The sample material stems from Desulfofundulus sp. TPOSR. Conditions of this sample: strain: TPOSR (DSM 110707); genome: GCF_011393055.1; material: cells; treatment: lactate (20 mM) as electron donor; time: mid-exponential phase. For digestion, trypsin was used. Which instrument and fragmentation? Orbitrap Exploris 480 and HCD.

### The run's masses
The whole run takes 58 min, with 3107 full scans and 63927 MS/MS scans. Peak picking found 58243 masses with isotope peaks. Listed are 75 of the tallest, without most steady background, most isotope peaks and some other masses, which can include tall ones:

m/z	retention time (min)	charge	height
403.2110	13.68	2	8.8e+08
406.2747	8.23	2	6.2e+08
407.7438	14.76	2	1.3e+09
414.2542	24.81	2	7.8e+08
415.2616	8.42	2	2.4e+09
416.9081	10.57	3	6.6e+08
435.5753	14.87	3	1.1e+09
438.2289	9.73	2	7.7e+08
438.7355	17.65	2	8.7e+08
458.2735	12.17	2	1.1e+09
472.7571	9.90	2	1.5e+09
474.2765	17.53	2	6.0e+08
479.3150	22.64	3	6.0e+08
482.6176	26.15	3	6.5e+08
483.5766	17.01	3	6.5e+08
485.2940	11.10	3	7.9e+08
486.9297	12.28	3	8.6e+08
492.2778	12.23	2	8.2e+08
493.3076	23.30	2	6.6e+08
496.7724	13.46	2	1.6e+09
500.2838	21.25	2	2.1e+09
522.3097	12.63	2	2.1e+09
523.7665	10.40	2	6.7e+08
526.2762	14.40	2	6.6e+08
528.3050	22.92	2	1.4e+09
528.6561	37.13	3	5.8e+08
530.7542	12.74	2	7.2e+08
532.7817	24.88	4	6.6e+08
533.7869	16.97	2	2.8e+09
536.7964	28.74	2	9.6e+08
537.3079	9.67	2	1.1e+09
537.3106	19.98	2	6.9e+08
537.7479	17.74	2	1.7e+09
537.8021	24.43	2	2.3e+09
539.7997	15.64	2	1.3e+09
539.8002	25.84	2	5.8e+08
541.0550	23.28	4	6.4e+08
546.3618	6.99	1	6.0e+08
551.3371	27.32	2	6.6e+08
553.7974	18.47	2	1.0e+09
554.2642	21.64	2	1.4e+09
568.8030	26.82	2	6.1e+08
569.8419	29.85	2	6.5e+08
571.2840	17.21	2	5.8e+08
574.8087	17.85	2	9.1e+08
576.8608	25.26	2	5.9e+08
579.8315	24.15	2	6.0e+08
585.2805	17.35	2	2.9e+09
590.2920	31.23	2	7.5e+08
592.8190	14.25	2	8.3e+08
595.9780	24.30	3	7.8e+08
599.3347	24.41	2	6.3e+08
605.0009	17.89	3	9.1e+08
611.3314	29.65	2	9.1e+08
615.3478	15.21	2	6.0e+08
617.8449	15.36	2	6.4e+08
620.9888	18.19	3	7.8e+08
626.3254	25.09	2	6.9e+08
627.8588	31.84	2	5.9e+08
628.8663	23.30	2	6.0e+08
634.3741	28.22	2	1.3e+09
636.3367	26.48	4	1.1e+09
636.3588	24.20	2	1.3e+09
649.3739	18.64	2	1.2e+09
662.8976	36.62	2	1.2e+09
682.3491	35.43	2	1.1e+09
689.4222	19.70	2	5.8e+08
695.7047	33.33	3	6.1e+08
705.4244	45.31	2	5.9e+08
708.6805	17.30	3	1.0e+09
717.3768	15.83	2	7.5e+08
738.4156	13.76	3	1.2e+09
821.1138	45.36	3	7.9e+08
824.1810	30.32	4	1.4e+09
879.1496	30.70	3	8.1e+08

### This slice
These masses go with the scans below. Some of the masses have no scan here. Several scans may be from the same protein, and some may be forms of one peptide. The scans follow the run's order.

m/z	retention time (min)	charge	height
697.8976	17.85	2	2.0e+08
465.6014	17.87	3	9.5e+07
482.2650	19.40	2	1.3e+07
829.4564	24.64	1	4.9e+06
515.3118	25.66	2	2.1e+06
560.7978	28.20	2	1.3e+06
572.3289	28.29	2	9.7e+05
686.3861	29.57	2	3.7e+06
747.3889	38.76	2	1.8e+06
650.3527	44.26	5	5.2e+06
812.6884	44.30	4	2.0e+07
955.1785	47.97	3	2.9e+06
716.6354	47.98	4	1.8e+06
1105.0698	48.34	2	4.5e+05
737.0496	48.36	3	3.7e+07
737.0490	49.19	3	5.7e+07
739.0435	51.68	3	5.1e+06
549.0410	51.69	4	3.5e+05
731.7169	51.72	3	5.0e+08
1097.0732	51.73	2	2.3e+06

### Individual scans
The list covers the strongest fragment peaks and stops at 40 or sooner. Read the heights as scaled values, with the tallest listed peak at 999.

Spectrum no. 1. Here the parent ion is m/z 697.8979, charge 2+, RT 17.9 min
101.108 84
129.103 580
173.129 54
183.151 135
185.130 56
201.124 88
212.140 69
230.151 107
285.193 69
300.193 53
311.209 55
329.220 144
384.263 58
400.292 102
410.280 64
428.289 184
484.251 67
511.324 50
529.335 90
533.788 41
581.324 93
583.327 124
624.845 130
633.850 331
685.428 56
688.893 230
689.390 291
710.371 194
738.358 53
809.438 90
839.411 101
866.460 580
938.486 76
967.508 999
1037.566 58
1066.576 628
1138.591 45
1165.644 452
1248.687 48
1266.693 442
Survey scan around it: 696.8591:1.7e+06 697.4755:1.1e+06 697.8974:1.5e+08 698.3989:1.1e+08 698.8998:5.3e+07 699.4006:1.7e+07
Match: KTVVTGVEMFRK
Reliability: 0.99
Alternatives: nothing close
Source protein: Elongation factor Tu (tuf, A0A1M6M036, Desulfofundulus thermosubterraneus)
Fragment ions: 581.32 [y4], 710.37 [y5 +E], 809.44 [y6 +V], 866.46 [y7 +G], 967.51 [y8 +T], 1066.58 [y9 +V], 533.79 [y9++], 1165.64 [y10 +V], 583.33 [y10++], 1266.69 [y11 +T], 633.85 [y11++], 230.15 [b2 +KT], 329.22 [b3 +V], 428.29 [b4 +V], 529.34 [b5 +T], 685.43 [b7 +GV], 1248.69 [b11], 624.85 [b11++], 129.10 [y1-H2O], 212.14 [b2-H2O], 311.21 [b3-H2O], 410.28 [b4-H2O], 511.32 [b5-H2O], 101.11 [a1], 400.29 [a4], 688.89 [precursor-H2O++], 689.39 [precursor-NH3++], 173.13 [int. TV-CO], 201.12 [int. TV], 300.19 [int. TVV]

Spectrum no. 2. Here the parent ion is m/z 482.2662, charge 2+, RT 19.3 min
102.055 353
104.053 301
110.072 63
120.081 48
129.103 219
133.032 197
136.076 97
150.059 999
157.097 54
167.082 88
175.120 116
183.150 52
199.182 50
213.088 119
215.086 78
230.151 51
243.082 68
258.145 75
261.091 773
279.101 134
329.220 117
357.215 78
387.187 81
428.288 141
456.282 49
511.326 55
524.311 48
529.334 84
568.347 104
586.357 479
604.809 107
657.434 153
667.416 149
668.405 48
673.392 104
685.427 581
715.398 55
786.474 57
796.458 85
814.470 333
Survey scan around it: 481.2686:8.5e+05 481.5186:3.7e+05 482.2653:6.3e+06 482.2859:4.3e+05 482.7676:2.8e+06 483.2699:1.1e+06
Against scan 1, this peptide measures about 431.26 Da lighter. Shared peaks include that scan's b2, b3, b4, b5 and b7. Moved by the same mass: that scan's y4 to 150.06 (y1 here), y5 to 279.10 (y2 here).
Match: KTVVTGVEM
Reliability: 0.99
Alternatives: nothing close
Source protein: Elongation factor Tu (tuf, A0A1M6M036, Desulfofundulus thermosubterraneus)
Fragment ions: 150.06 [y1 +M], 279.10 [y2 +E], 230.15 [b2 +KT], 329.22 [b3 +V], 428.29 [b4 +V], 529.33 [b5 +T], 586.36 [b6 +G], 685.43 [b7 +V], 814.47 [b8 +E], 261.09 [y2-H2O], 511.33 [b5-H2O], 568.35 [b6-H2O], 667.42 [b7-H2O], 668.41 [b7-NH3], 796.46 [b8-H2O], 657.43 [a7], 786.47 [a8], 129.10 [int. GV-CO], 157.10 [int. GV], 258.15 [int. VTG], 357.22 [int. VVTG], 387.19 [int. TGVE], 102.06 [Imm-E], 104.05 [Imm-M]

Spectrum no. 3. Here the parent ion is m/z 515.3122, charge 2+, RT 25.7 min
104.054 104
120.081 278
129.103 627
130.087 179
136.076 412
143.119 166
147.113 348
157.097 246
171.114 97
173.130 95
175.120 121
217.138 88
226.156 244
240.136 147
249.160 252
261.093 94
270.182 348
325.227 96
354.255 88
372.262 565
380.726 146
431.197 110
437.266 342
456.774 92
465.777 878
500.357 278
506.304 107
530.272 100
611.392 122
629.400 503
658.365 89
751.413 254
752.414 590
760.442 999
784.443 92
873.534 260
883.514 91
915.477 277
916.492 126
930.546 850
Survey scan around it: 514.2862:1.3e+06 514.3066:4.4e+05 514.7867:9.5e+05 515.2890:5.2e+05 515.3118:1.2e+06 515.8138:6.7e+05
Match: VGLMEKPKK
Reliability: 0.99
Alternatives: nothing close
Source protein: Elongation factor Tu (tuf, A0A1M6M036, Desulfofundulus thermosubterraneus)
Fragment ions: 147.11 [y1 +K], 372.26 [y3 +PK], 500.36 [y4 +K], 629.40 [y5 +E], 760.44 [y6 +M], 380.73 [y6++], 437.27 [y7++ +L], 930.55 [y8 +G], 465.78 [y8++], 157.10 [b2 +VG], 270.18 [b3 +L], 530.27 [b5 +ME], 658.37 [b6 +K], 883.51 [b8 +PK], 130.09 [y1-NH3], 611.39 [y5-H2O], 456.77 [y8-H2O++], 129.10 [a2], 506.30 [precursor-H2O++], 143.12 [int. GL-CO], 171.11 [int. GL], 226.16 [int. KP], 261.09 [int. ME], 431.20 [int. GLME], 104.05 [Imm-M]

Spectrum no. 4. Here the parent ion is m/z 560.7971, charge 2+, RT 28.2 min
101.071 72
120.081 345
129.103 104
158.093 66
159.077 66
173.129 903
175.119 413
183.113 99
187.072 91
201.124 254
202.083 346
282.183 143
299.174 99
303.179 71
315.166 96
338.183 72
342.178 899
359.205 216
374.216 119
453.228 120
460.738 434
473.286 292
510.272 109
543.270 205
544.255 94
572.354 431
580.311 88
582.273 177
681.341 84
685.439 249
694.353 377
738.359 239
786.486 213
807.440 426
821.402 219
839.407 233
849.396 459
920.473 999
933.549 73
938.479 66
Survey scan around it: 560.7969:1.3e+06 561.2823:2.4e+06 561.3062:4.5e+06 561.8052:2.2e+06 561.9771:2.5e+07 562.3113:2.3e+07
Match: TVVT[Dehydrated]GVEMFR
Reliability: 0.65
Alternatives: nothing close
Source protein: Elongation factor Tu (tuf, A0A1M6M036, Desulfofundulus thermosubterraneus), if the peptide is right
Fragment ions: 175.12 [y1 +R], 453.23 [y3 +MF], 582.27 [y4 +E], 681.34 [y5 +V], 738.36 [y6 +G], 821.40 [y7 +T[Dehydrated]], 920.47 [y8 +V], 460.74 [y8++], 510.27 [y9++ +V], 201.12 [b2 +TV], 158.09 [y1-NH3], 183.11 [b2-H2O], 282.18 [b3-H2O], 173.13 [a2], 120.08 [Imm-F]

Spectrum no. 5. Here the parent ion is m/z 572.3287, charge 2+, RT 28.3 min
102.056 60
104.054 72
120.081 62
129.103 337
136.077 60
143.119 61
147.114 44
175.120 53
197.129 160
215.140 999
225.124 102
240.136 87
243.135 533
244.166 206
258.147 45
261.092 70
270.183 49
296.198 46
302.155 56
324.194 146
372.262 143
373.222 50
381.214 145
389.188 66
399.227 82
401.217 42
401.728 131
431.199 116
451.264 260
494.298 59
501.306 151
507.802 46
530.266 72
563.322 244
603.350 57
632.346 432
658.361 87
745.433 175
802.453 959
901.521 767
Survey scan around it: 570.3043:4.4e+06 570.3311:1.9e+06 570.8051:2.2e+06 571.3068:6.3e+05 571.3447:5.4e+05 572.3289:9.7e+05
Match: EIVGLMEKPK
Reliability: 0.99
Alternatives: nothing close
Source protein: Elongation factor Tu (tuf, A0A1M6M036, Desulfofundulus thermosubterraneus)
Fragment ions: 147.11 [y1 +K], 244.17 [y2 +P], 372.26 [y3 +K], 501.31 [y4 +E], 632.35 [y5 +M], 745.43 [y6 +L], 373.22 [y6++], 802.45 [y7 +G], 401.73 [y7++], 901.52 [y8 +V], 451.26 [y8++], 507.80 [y9++ +I], 243.14 [b2 +EI], 399.23 [b4 +VG], 129.10 [y1-H2O], 225.12 [b2-H2O], 324.19 [b3-H2O], 381.21 [b4-H2O], 494.30 [b5-H2O], 102.06 [a1], 215.14 [a2], 563.32 [precursor-H2O++], 240.14 [int. EK-H2O], 258.15 [int. EK], 261.09 [int. ME], 270.18 [int. IVG], 302.16 [int. GLM], 389.19 [int. MEK], 431.20 [int. GLME], 104.05 [Imm-M]

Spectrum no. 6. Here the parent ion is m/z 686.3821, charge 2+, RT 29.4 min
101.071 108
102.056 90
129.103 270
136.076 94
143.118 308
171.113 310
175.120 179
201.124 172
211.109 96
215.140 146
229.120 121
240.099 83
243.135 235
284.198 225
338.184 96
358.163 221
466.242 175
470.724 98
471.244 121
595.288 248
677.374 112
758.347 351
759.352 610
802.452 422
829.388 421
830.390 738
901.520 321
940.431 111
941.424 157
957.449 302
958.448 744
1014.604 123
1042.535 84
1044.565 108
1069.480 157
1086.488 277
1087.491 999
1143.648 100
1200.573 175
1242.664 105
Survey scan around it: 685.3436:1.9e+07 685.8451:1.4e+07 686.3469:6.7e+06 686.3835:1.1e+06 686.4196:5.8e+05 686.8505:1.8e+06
Against scan 5, this peptide measures about 228.11 Da heavier. The peaks in common include that scan's y7 and y8. Moved by the same mass: that scan's b2 to 471.24 (b4 here).
Match: EVEIVGLMEKPK
Reliability: 0.80
Alternatives: nothing close
Source protein: Elongation factor Tu (tuf, A0A1M6M036, Desulfofundulus thermosubterraneus), if the peptide is right
Fragment ions: 802.45 [y7], 901.52 [y8 +V], 1014.60 [y9 +I], 1143.65 [y10 +E], 229.12 [b2 +EV], 358.16 [b3 +E], 471.24 [b4 +I], 129.10 [y1-H2O], 211.11 [b2-H2O], 102.06 [a1], 201.12 [a2], 677.37 [precursor-H2O++]

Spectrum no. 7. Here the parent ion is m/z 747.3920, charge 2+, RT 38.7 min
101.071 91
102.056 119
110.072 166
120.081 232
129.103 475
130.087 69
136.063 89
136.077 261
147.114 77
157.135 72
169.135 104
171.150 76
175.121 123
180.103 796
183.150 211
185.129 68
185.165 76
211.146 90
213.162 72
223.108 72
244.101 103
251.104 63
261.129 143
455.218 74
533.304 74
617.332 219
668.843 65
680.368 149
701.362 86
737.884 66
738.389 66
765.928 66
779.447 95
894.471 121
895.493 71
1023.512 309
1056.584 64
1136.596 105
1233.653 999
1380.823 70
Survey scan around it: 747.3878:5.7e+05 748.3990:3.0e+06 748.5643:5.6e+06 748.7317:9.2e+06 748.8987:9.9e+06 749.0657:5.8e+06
Match: LM[Oxidation]PIEDVFSITGR
Reliability: 0.99
Alternatives: nothing close
Source protein: Elongation factor Tu (tuf, A0A1M6M036, Desulfofundulus thermosubterraneus)
Fragment ions: 175.12 [y1 +R], 533.30 [y5], 680.37 [y6 +F], 779.45 [y7 +V], 894.47 [y8 +D], 1023.51 [y9 +E], 1136.60 [y10 +I], 1233.65 [y11 +P], 617.33 [y11++], 261.13 [b2 +LM[Oxidation]], 738.39 [precursor-H2O++], 183.15 [int. PI-CO], 211.15 [int. PI], 455.22 [int. PIED], 102.06 [Imm-E], 120.08 [Imm-F]

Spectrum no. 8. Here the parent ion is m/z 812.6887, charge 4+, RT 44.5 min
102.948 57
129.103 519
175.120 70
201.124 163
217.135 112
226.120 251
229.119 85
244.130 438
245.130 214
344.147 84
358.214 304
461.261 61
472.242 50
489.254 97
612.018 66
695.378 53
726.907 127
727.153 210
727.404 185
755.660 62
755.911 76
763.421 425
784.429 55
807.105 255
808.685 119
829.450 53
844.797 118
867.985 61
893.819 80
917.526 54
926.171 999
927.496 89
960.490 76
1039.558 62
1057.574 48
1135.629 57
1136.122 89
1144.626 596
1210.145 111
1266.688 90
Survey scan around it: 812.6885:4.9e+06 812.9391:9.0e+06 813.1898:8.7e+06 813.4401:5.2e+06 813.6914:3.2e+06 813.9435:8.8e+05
Match: DIDKPFLMPIEDVFSITGRGTVVTGRVER
Reliability: 0.90
Alternatives: nothing close
Source protein: Elongation factor Tu (tuf, A0A1M6M036, Desulfofundulus thermosubterraneus)
Fragment ions: 175.12 [y1 +R], 867.99 [y16++], 917.53 [y17++ +V], 612.02 [y17+++], 1039.56 [y19++ +ED], 1144.63 [y21++ +PI], 763.42 [y21+++], 1210.15 [y22++ +M], 807.11 [y22+++], 1266.69 [y23++ +L], 844.80 [y23+++], 893.82 [y24+++ +F], 926.17 [y25+++ +P], 726.91 [y26++++ +K], 755.66 [y27++++ +D], 229.12 [b2 +DI], 344.15 [b3 +D], 472.24 [b4 +K], 829.45 [b7 +PFL], 960.49 [b8 +M], 1135.63 [y21-H2O++], 1136.12 [y21-NH3++], 201.12 [a2], 217.14 [int. PF-CO], 244.13 [int. DK], 245.13 [int. PF], 358.21 [int. PFL], 489.25 [int. PFLM], 727.15 [y26++++ isotope], 727.40 [y26++++ 2nd isotope], 755.91 [y27++++ isotope]

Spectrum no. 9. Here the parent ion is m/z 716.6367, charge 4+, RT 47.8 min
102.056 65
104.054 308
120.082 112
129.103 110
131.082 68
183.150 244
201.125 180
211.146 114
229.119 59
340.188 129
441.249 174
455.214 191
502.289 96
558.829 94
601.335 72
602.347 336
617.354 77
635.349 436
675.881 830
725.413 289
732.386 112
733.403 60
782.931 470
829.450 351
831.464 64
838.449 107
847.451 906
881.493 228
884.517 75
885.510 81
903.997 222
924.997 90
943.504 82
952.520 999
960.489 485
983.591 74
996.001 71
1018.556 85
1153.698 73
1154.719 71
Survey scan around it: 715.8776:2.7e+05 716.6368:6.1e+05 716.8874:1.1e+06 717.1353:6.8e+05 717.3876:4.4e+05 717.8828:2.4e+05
Against scan 8, this peptide measures about 384.21 Da lighter. Recurring here: scan 8's b2, b7 and b8. Moved by the same mass, divided by the ion's charge: that scan's y16++ to 675.88 (y13++ here), y17++ to 725.41 (y14++ here), y19++ to 847.45 (y16++ here), y21++ to 952.52 (y18++ here), y21+++ to 635.35 (y18+++ here).
Match: DIDKPFLMPIEDVFSITGRGTVVTGR
Reliability: 0.90
Alternatives: nothing close
Source protein: Elongation factor Tu (tuf, A0A1M6M036, Desulfofundulus thermosubterraneus)
Fragment ions: 502.29 [y10++], 558.83 [y11++ +I], 602.35 [y12++ +S], 675.88 [y13++ +F], 725.41 [y14++ +V], 782.93 [y15++ +D], 847.45 [y16++ +E], 904.00 [y17++ +I], 952.52 [y18++ +P], 635.35 [y18+++], 229.12 [b2 +DI], 829.45 [b7], 960.49 [b8 +M], 884.52 [y9-H2O], 838.45 [y16-H2O++], 455.21 [b4-NH3], 201.13 [a2], 183.15 [int. PI-CO], 211.15 [int. PI], 340.19 [int. PIE], 102.06 [Imm-E], 104.05 [Imm-M], 120.08 [Imm-F]

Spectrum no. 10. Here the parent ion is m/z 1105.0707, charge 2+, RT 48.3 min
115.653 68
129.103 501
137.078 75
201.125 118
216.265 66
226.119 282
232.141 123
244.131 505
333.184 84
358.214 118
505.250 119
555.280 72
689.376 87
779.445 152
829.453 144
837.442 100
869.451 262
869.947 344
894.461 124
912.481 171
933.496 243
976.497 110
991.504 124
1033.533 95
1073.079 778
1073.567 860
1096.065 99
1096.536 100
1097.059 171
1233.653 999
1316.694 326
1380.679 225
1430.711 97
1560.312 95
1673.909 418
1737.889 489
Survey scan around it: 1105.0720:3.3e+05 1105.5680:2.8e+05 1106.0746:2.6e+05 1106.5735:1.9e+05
Relative to scan 7, the neutral mass is about 715.36 Da heavier. The peaks in common include scan 7's y7, y8 and y11. Moved by the same mass: scan 7's b2 to 976.50 (b8 here).
Match: DIDKPFLM[Oxidation]PIEDVFSITGR
Reliability: 0.90
Alternatives: nothing close
Source protein: Elongation factor Tu (tuf, A0A1M6M036, Desulfofundulus thermosubterraneus)
Fragment ions: 232.14 [y2 +GR], 333.18 [y3 +T], 779.45 [y7], 894.46 [y8 +D], 1233.65 [y11 +PIE], 1380.68 [y12 +M[Oxidation]], 1737.89 [y15 +PFL], 869.45 [y15++], 933.50 [y16++ +K], 829.45 [b7], 976.50 [b8 +M[Oxidation]], 1430.71 [b12], 1316.69 [y12-CH4SO], 912.48 [b8-CH4SO], 201.13 [a2], 1096.07 [precursor-H2O++], 1096.54 [precursor-NH3++], 358.21 [int. PFL], 505.25 [int. PFLM[Oxidation]], 869.95 [y15++ isotope]

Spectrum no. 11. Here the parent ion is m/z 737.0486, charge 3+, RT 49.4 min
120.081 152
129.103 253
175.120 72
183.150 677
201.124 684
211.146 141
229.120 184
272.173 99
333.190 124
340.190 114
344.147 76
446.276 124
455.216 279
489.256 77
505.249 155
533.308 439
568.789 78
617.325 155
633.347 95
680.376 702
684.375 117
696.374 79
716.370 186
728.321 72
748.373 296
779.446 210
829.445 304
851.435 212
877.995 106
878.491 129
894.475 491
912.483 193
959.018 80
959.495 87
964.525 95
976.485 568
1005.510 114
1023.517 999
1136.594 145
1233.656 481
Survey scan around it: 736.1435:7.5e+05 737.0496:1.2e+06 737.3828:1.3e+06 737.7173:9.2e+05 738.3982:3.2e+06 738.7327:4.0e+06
The same neutral mass as scan 10, in a different charge state. Shared peaks include scan 10's b7, b8, y3, y7, y8 and y11.
Match: DIDKPFLM[Oxidation]PIEDVFSITGR
Reliability: 0.99
Alternatives: nothing close
Source protein: Elongation factor Tu (tuf, A0A1M6M036, Desulfofundulus thermosubterraneus)
Fragment ions: 175.12 [y1 +R], 333.19 [y3 +TG], 446.28 [y4 +I], 533.31 [y5 +S], 680.38 [y6 +F], 779.45 [y7 +V], 894.48 [y8 +D], 1023.52 [y9 +E], 1136.59 [y10 +I], 1233.66 [y11 +P], 617.33 [y11++], 229.12 [b2 +DI], 344.15 [b3 +D], 716.37 [b6 +KPF], 829.45 [b7 +L], 976.49 [b8 +M[Oxidation]], 1005.51 [y9-H2O], 455.22 [b4-NH3], 912.48 [b8-CH4SO], 201.12 [a2], 183.15 [int. PI-CO], 211.15 [int. PI], 340.19 [int. PIE], 505.25 [int. PFLM[Oxidation]], 120.08 [Imm-F]

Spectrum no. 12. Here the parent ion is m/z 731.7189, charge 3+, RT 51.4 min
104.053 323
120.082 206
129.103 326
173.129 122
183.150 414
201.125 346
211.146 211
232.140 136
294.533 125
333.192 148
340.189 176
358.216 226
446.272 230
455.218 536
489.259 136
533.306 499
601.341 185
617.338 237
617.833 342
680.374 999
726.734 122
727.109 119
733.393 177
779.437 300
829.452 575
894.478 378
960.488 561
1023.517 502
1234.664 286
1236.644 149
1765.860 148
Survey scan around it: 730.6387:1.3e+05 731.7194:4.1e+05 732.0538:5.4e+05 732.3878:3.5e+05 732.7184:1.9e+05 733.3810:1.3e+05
Relative to scan 11, the neutral mass is about 15.99 Da lighter. Shared peaks include that scan's y3, y4, y5, y6, y7, y8, y9 and y11++. Shifted by that mass: scan 11's b8 to 960.49.
Match: DIDKPFLMPIEDVFSITGR
Reliability: 0.99
Alternatives: nothing close
Source protein: Elongation factor Tu (tuf, A0A1M6M036, Desulfofundulus thermosubterraneus)
Fragment ions: 232.14 [y2 +GR], 333.19 [y3 +T], 446.27 [y4 +I], 533.31 [y5 +S], 680.37 [y6 +F], 779.44 [y7 +V], 894.48 [y8 +D], 1023.52 [y9 +E], 617.34 [y11++ +PI], 829.45 [b7], 960.49 [b8 +M], 455.22 [b4-NH3], 201.13 [a2], 183.15 [int. PI-CO], 211.15 [int. PI], 340.19 [int. PIE], 358.22 [int. PFL], 104.05 [Imm-M], 120.08 [Imm-F]

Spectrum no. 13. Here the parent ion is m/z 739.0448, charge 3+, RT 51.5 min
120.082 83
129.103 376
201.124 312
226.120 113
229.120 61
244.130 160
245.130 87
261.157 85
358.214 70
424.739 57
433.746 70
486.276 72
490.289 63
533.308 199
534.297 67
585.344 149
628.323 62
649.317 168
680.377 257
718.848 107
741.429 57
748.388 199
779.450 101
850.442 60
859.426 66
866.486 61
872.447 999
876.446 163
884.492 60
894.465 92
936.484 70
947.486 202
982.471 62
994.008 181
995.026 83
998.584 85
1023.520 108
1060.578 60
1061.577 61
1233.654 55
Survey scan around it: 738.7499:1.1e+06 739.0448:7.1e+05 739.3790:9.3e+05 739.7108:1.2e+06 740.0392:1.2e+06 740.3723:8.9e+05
Match: no peptide assigned

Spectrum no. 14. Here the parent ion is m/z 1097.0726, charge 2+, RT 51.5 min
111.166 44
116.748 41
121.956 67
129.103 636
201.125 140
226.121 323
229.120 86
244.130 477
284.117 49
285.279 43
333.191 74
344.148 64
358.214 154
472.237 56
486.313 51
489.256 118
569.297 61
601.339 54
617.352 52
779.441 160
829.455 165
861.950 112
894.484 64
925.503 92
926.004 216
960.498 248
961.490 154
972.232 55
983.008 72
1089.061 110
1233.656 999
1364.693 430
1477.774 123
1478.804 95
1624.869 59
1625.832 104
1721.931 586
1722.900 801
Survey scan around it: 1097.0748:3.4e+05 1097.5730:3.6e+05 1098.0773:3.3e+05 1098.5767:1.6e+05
Same neutral mass as scan 12, in a different charge state and at about the same time. Recurring here: that scan's b7, b8, y3, y7 and y8.
Match: DIDKPFLMPIEDVFSITGR
Reliability: 0.99
Alternatives: nothing close
Source protein: Elongation factor Tu (tuf, A0A1M6M036, Desulfofundulus thermosubterraneus)
Fragment ions: 333.19 [y3 +TGR], 779.44 [y7], 894.48 [y8 +D], 1233.66 [y11 +PIE], 1364.69 [y12 +M], 1477.77 [y13 +L], 1624.87 [y14 +F], 1721.93 [y15 +P], 925.50 [y16++ +K], 983.01 [y17++ +D], 229.12 [b2 +DI], 344.15 [b3 +D], 472.24 [b4 +K], 569.30 [b5 +P], 829.46 [b7 +FL], 960.50 [b8 +M], 201.13 [a2], 358.21 [int. PFL], 486.31 [int. KPFL], 489.26 [int. PFLM]

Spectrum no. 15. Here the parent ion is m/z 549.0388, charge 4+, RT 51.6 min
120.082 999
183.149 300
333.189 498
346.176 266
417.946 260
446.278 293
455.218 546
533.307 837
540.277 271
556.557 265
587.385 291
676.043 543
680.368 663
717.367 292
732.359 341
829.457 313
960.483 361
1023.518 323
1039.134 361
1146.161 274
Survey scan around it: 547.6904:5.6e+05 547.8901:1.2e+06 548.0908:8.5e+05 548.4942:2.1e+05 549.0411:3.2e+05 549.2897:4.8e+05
Same neutral mass as scan 14, in a different charge state and at about the same time. Recurring here: scan 14's b7, b8 and y3.
Match: DIDKPFLMPIEDVFSITGR
Reliability: 0.90
Alternatives: nothing close
Source protein: Elongation factor Tu (tuf, A0A1M6M036, Desulfofundulus thermosubterraneus)
Fragment ions: 333.19 [y3 +TGR], 446.28 [y4 +I], 533.31 [y5 +S], 680.37 [y6 +F], 1023.52 [y9 +EDV], 829.46 [b7], 960.48 [b8 +M], 455.22 [b4-NH3], 120.08 [Imm-F]

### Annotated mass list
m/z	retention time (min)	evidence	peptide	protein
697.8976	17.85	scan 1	KTVVTGVEMFRK	tuf
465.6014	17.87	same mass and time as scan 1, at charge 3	KTVVTGVEMFRK	tuf
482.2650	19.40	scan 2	KTVVTGVEM	tuf
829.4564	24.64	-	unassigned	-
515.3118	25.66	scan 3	VGLMEKPKK	tuf
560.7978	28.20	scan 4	TVVT[Dehydrated]GVEMFR (uncertain)	tuf, if the peptide is right
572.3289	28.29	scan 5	EIVGLMEKPK	tuf
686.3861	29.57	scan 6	EVEIVGLMEKPK (uncertain)	tuf, if the peptide is right
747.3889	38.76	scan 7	LM[Oxidation]PIEDVFSITGR	tuf
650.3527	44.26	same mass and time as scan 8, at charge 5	DIDKPFLMPIEDVFSITGRGTVVTGRVER	tuf
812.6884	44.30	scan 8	DIDKPFLMPIEDVFSITGRGTVVTGRVER	tuf
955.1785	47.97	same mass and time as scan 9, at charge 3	DIDKPFLMPIEDVFSITGRGTVVTGR	tuf
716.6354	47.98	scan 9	DIDKPFLMPIEDVFSITGRGTVVTGR	tuf
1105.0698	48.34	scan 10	DIDKPFLM[Oxidation]PIEDVFSITGR	tuf
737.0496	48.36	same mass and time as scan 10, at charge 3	DIDKPFLM[Oxidation]PIEDVFSITGR	tuf
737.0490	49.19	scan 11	DIDKPFLM[Oxidation]PIEDVFSITGR	tuf
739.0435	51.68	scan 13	unassigned	-
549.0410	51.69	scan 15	DIDKPFLMPIEDVFSITGR	tuf
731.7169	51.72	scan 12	DIDKPFLMPIEDVFSITGR	tuf
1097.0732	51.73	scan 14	DIDKPFLMPIEDVFSITGR	tuf

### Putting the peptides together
- Scans 1, 2, 3, 5, 7, 8, 9, 10, 11, 12, 14 and 15: 8 peptides of Elongation factor Tu (tuf, A0A1M6M036, Desulfofundulus thermosubterraneus). These scans cover residues 211-239 and 249-270 of its 400 residues. Scans 4 and 6 may belong here too.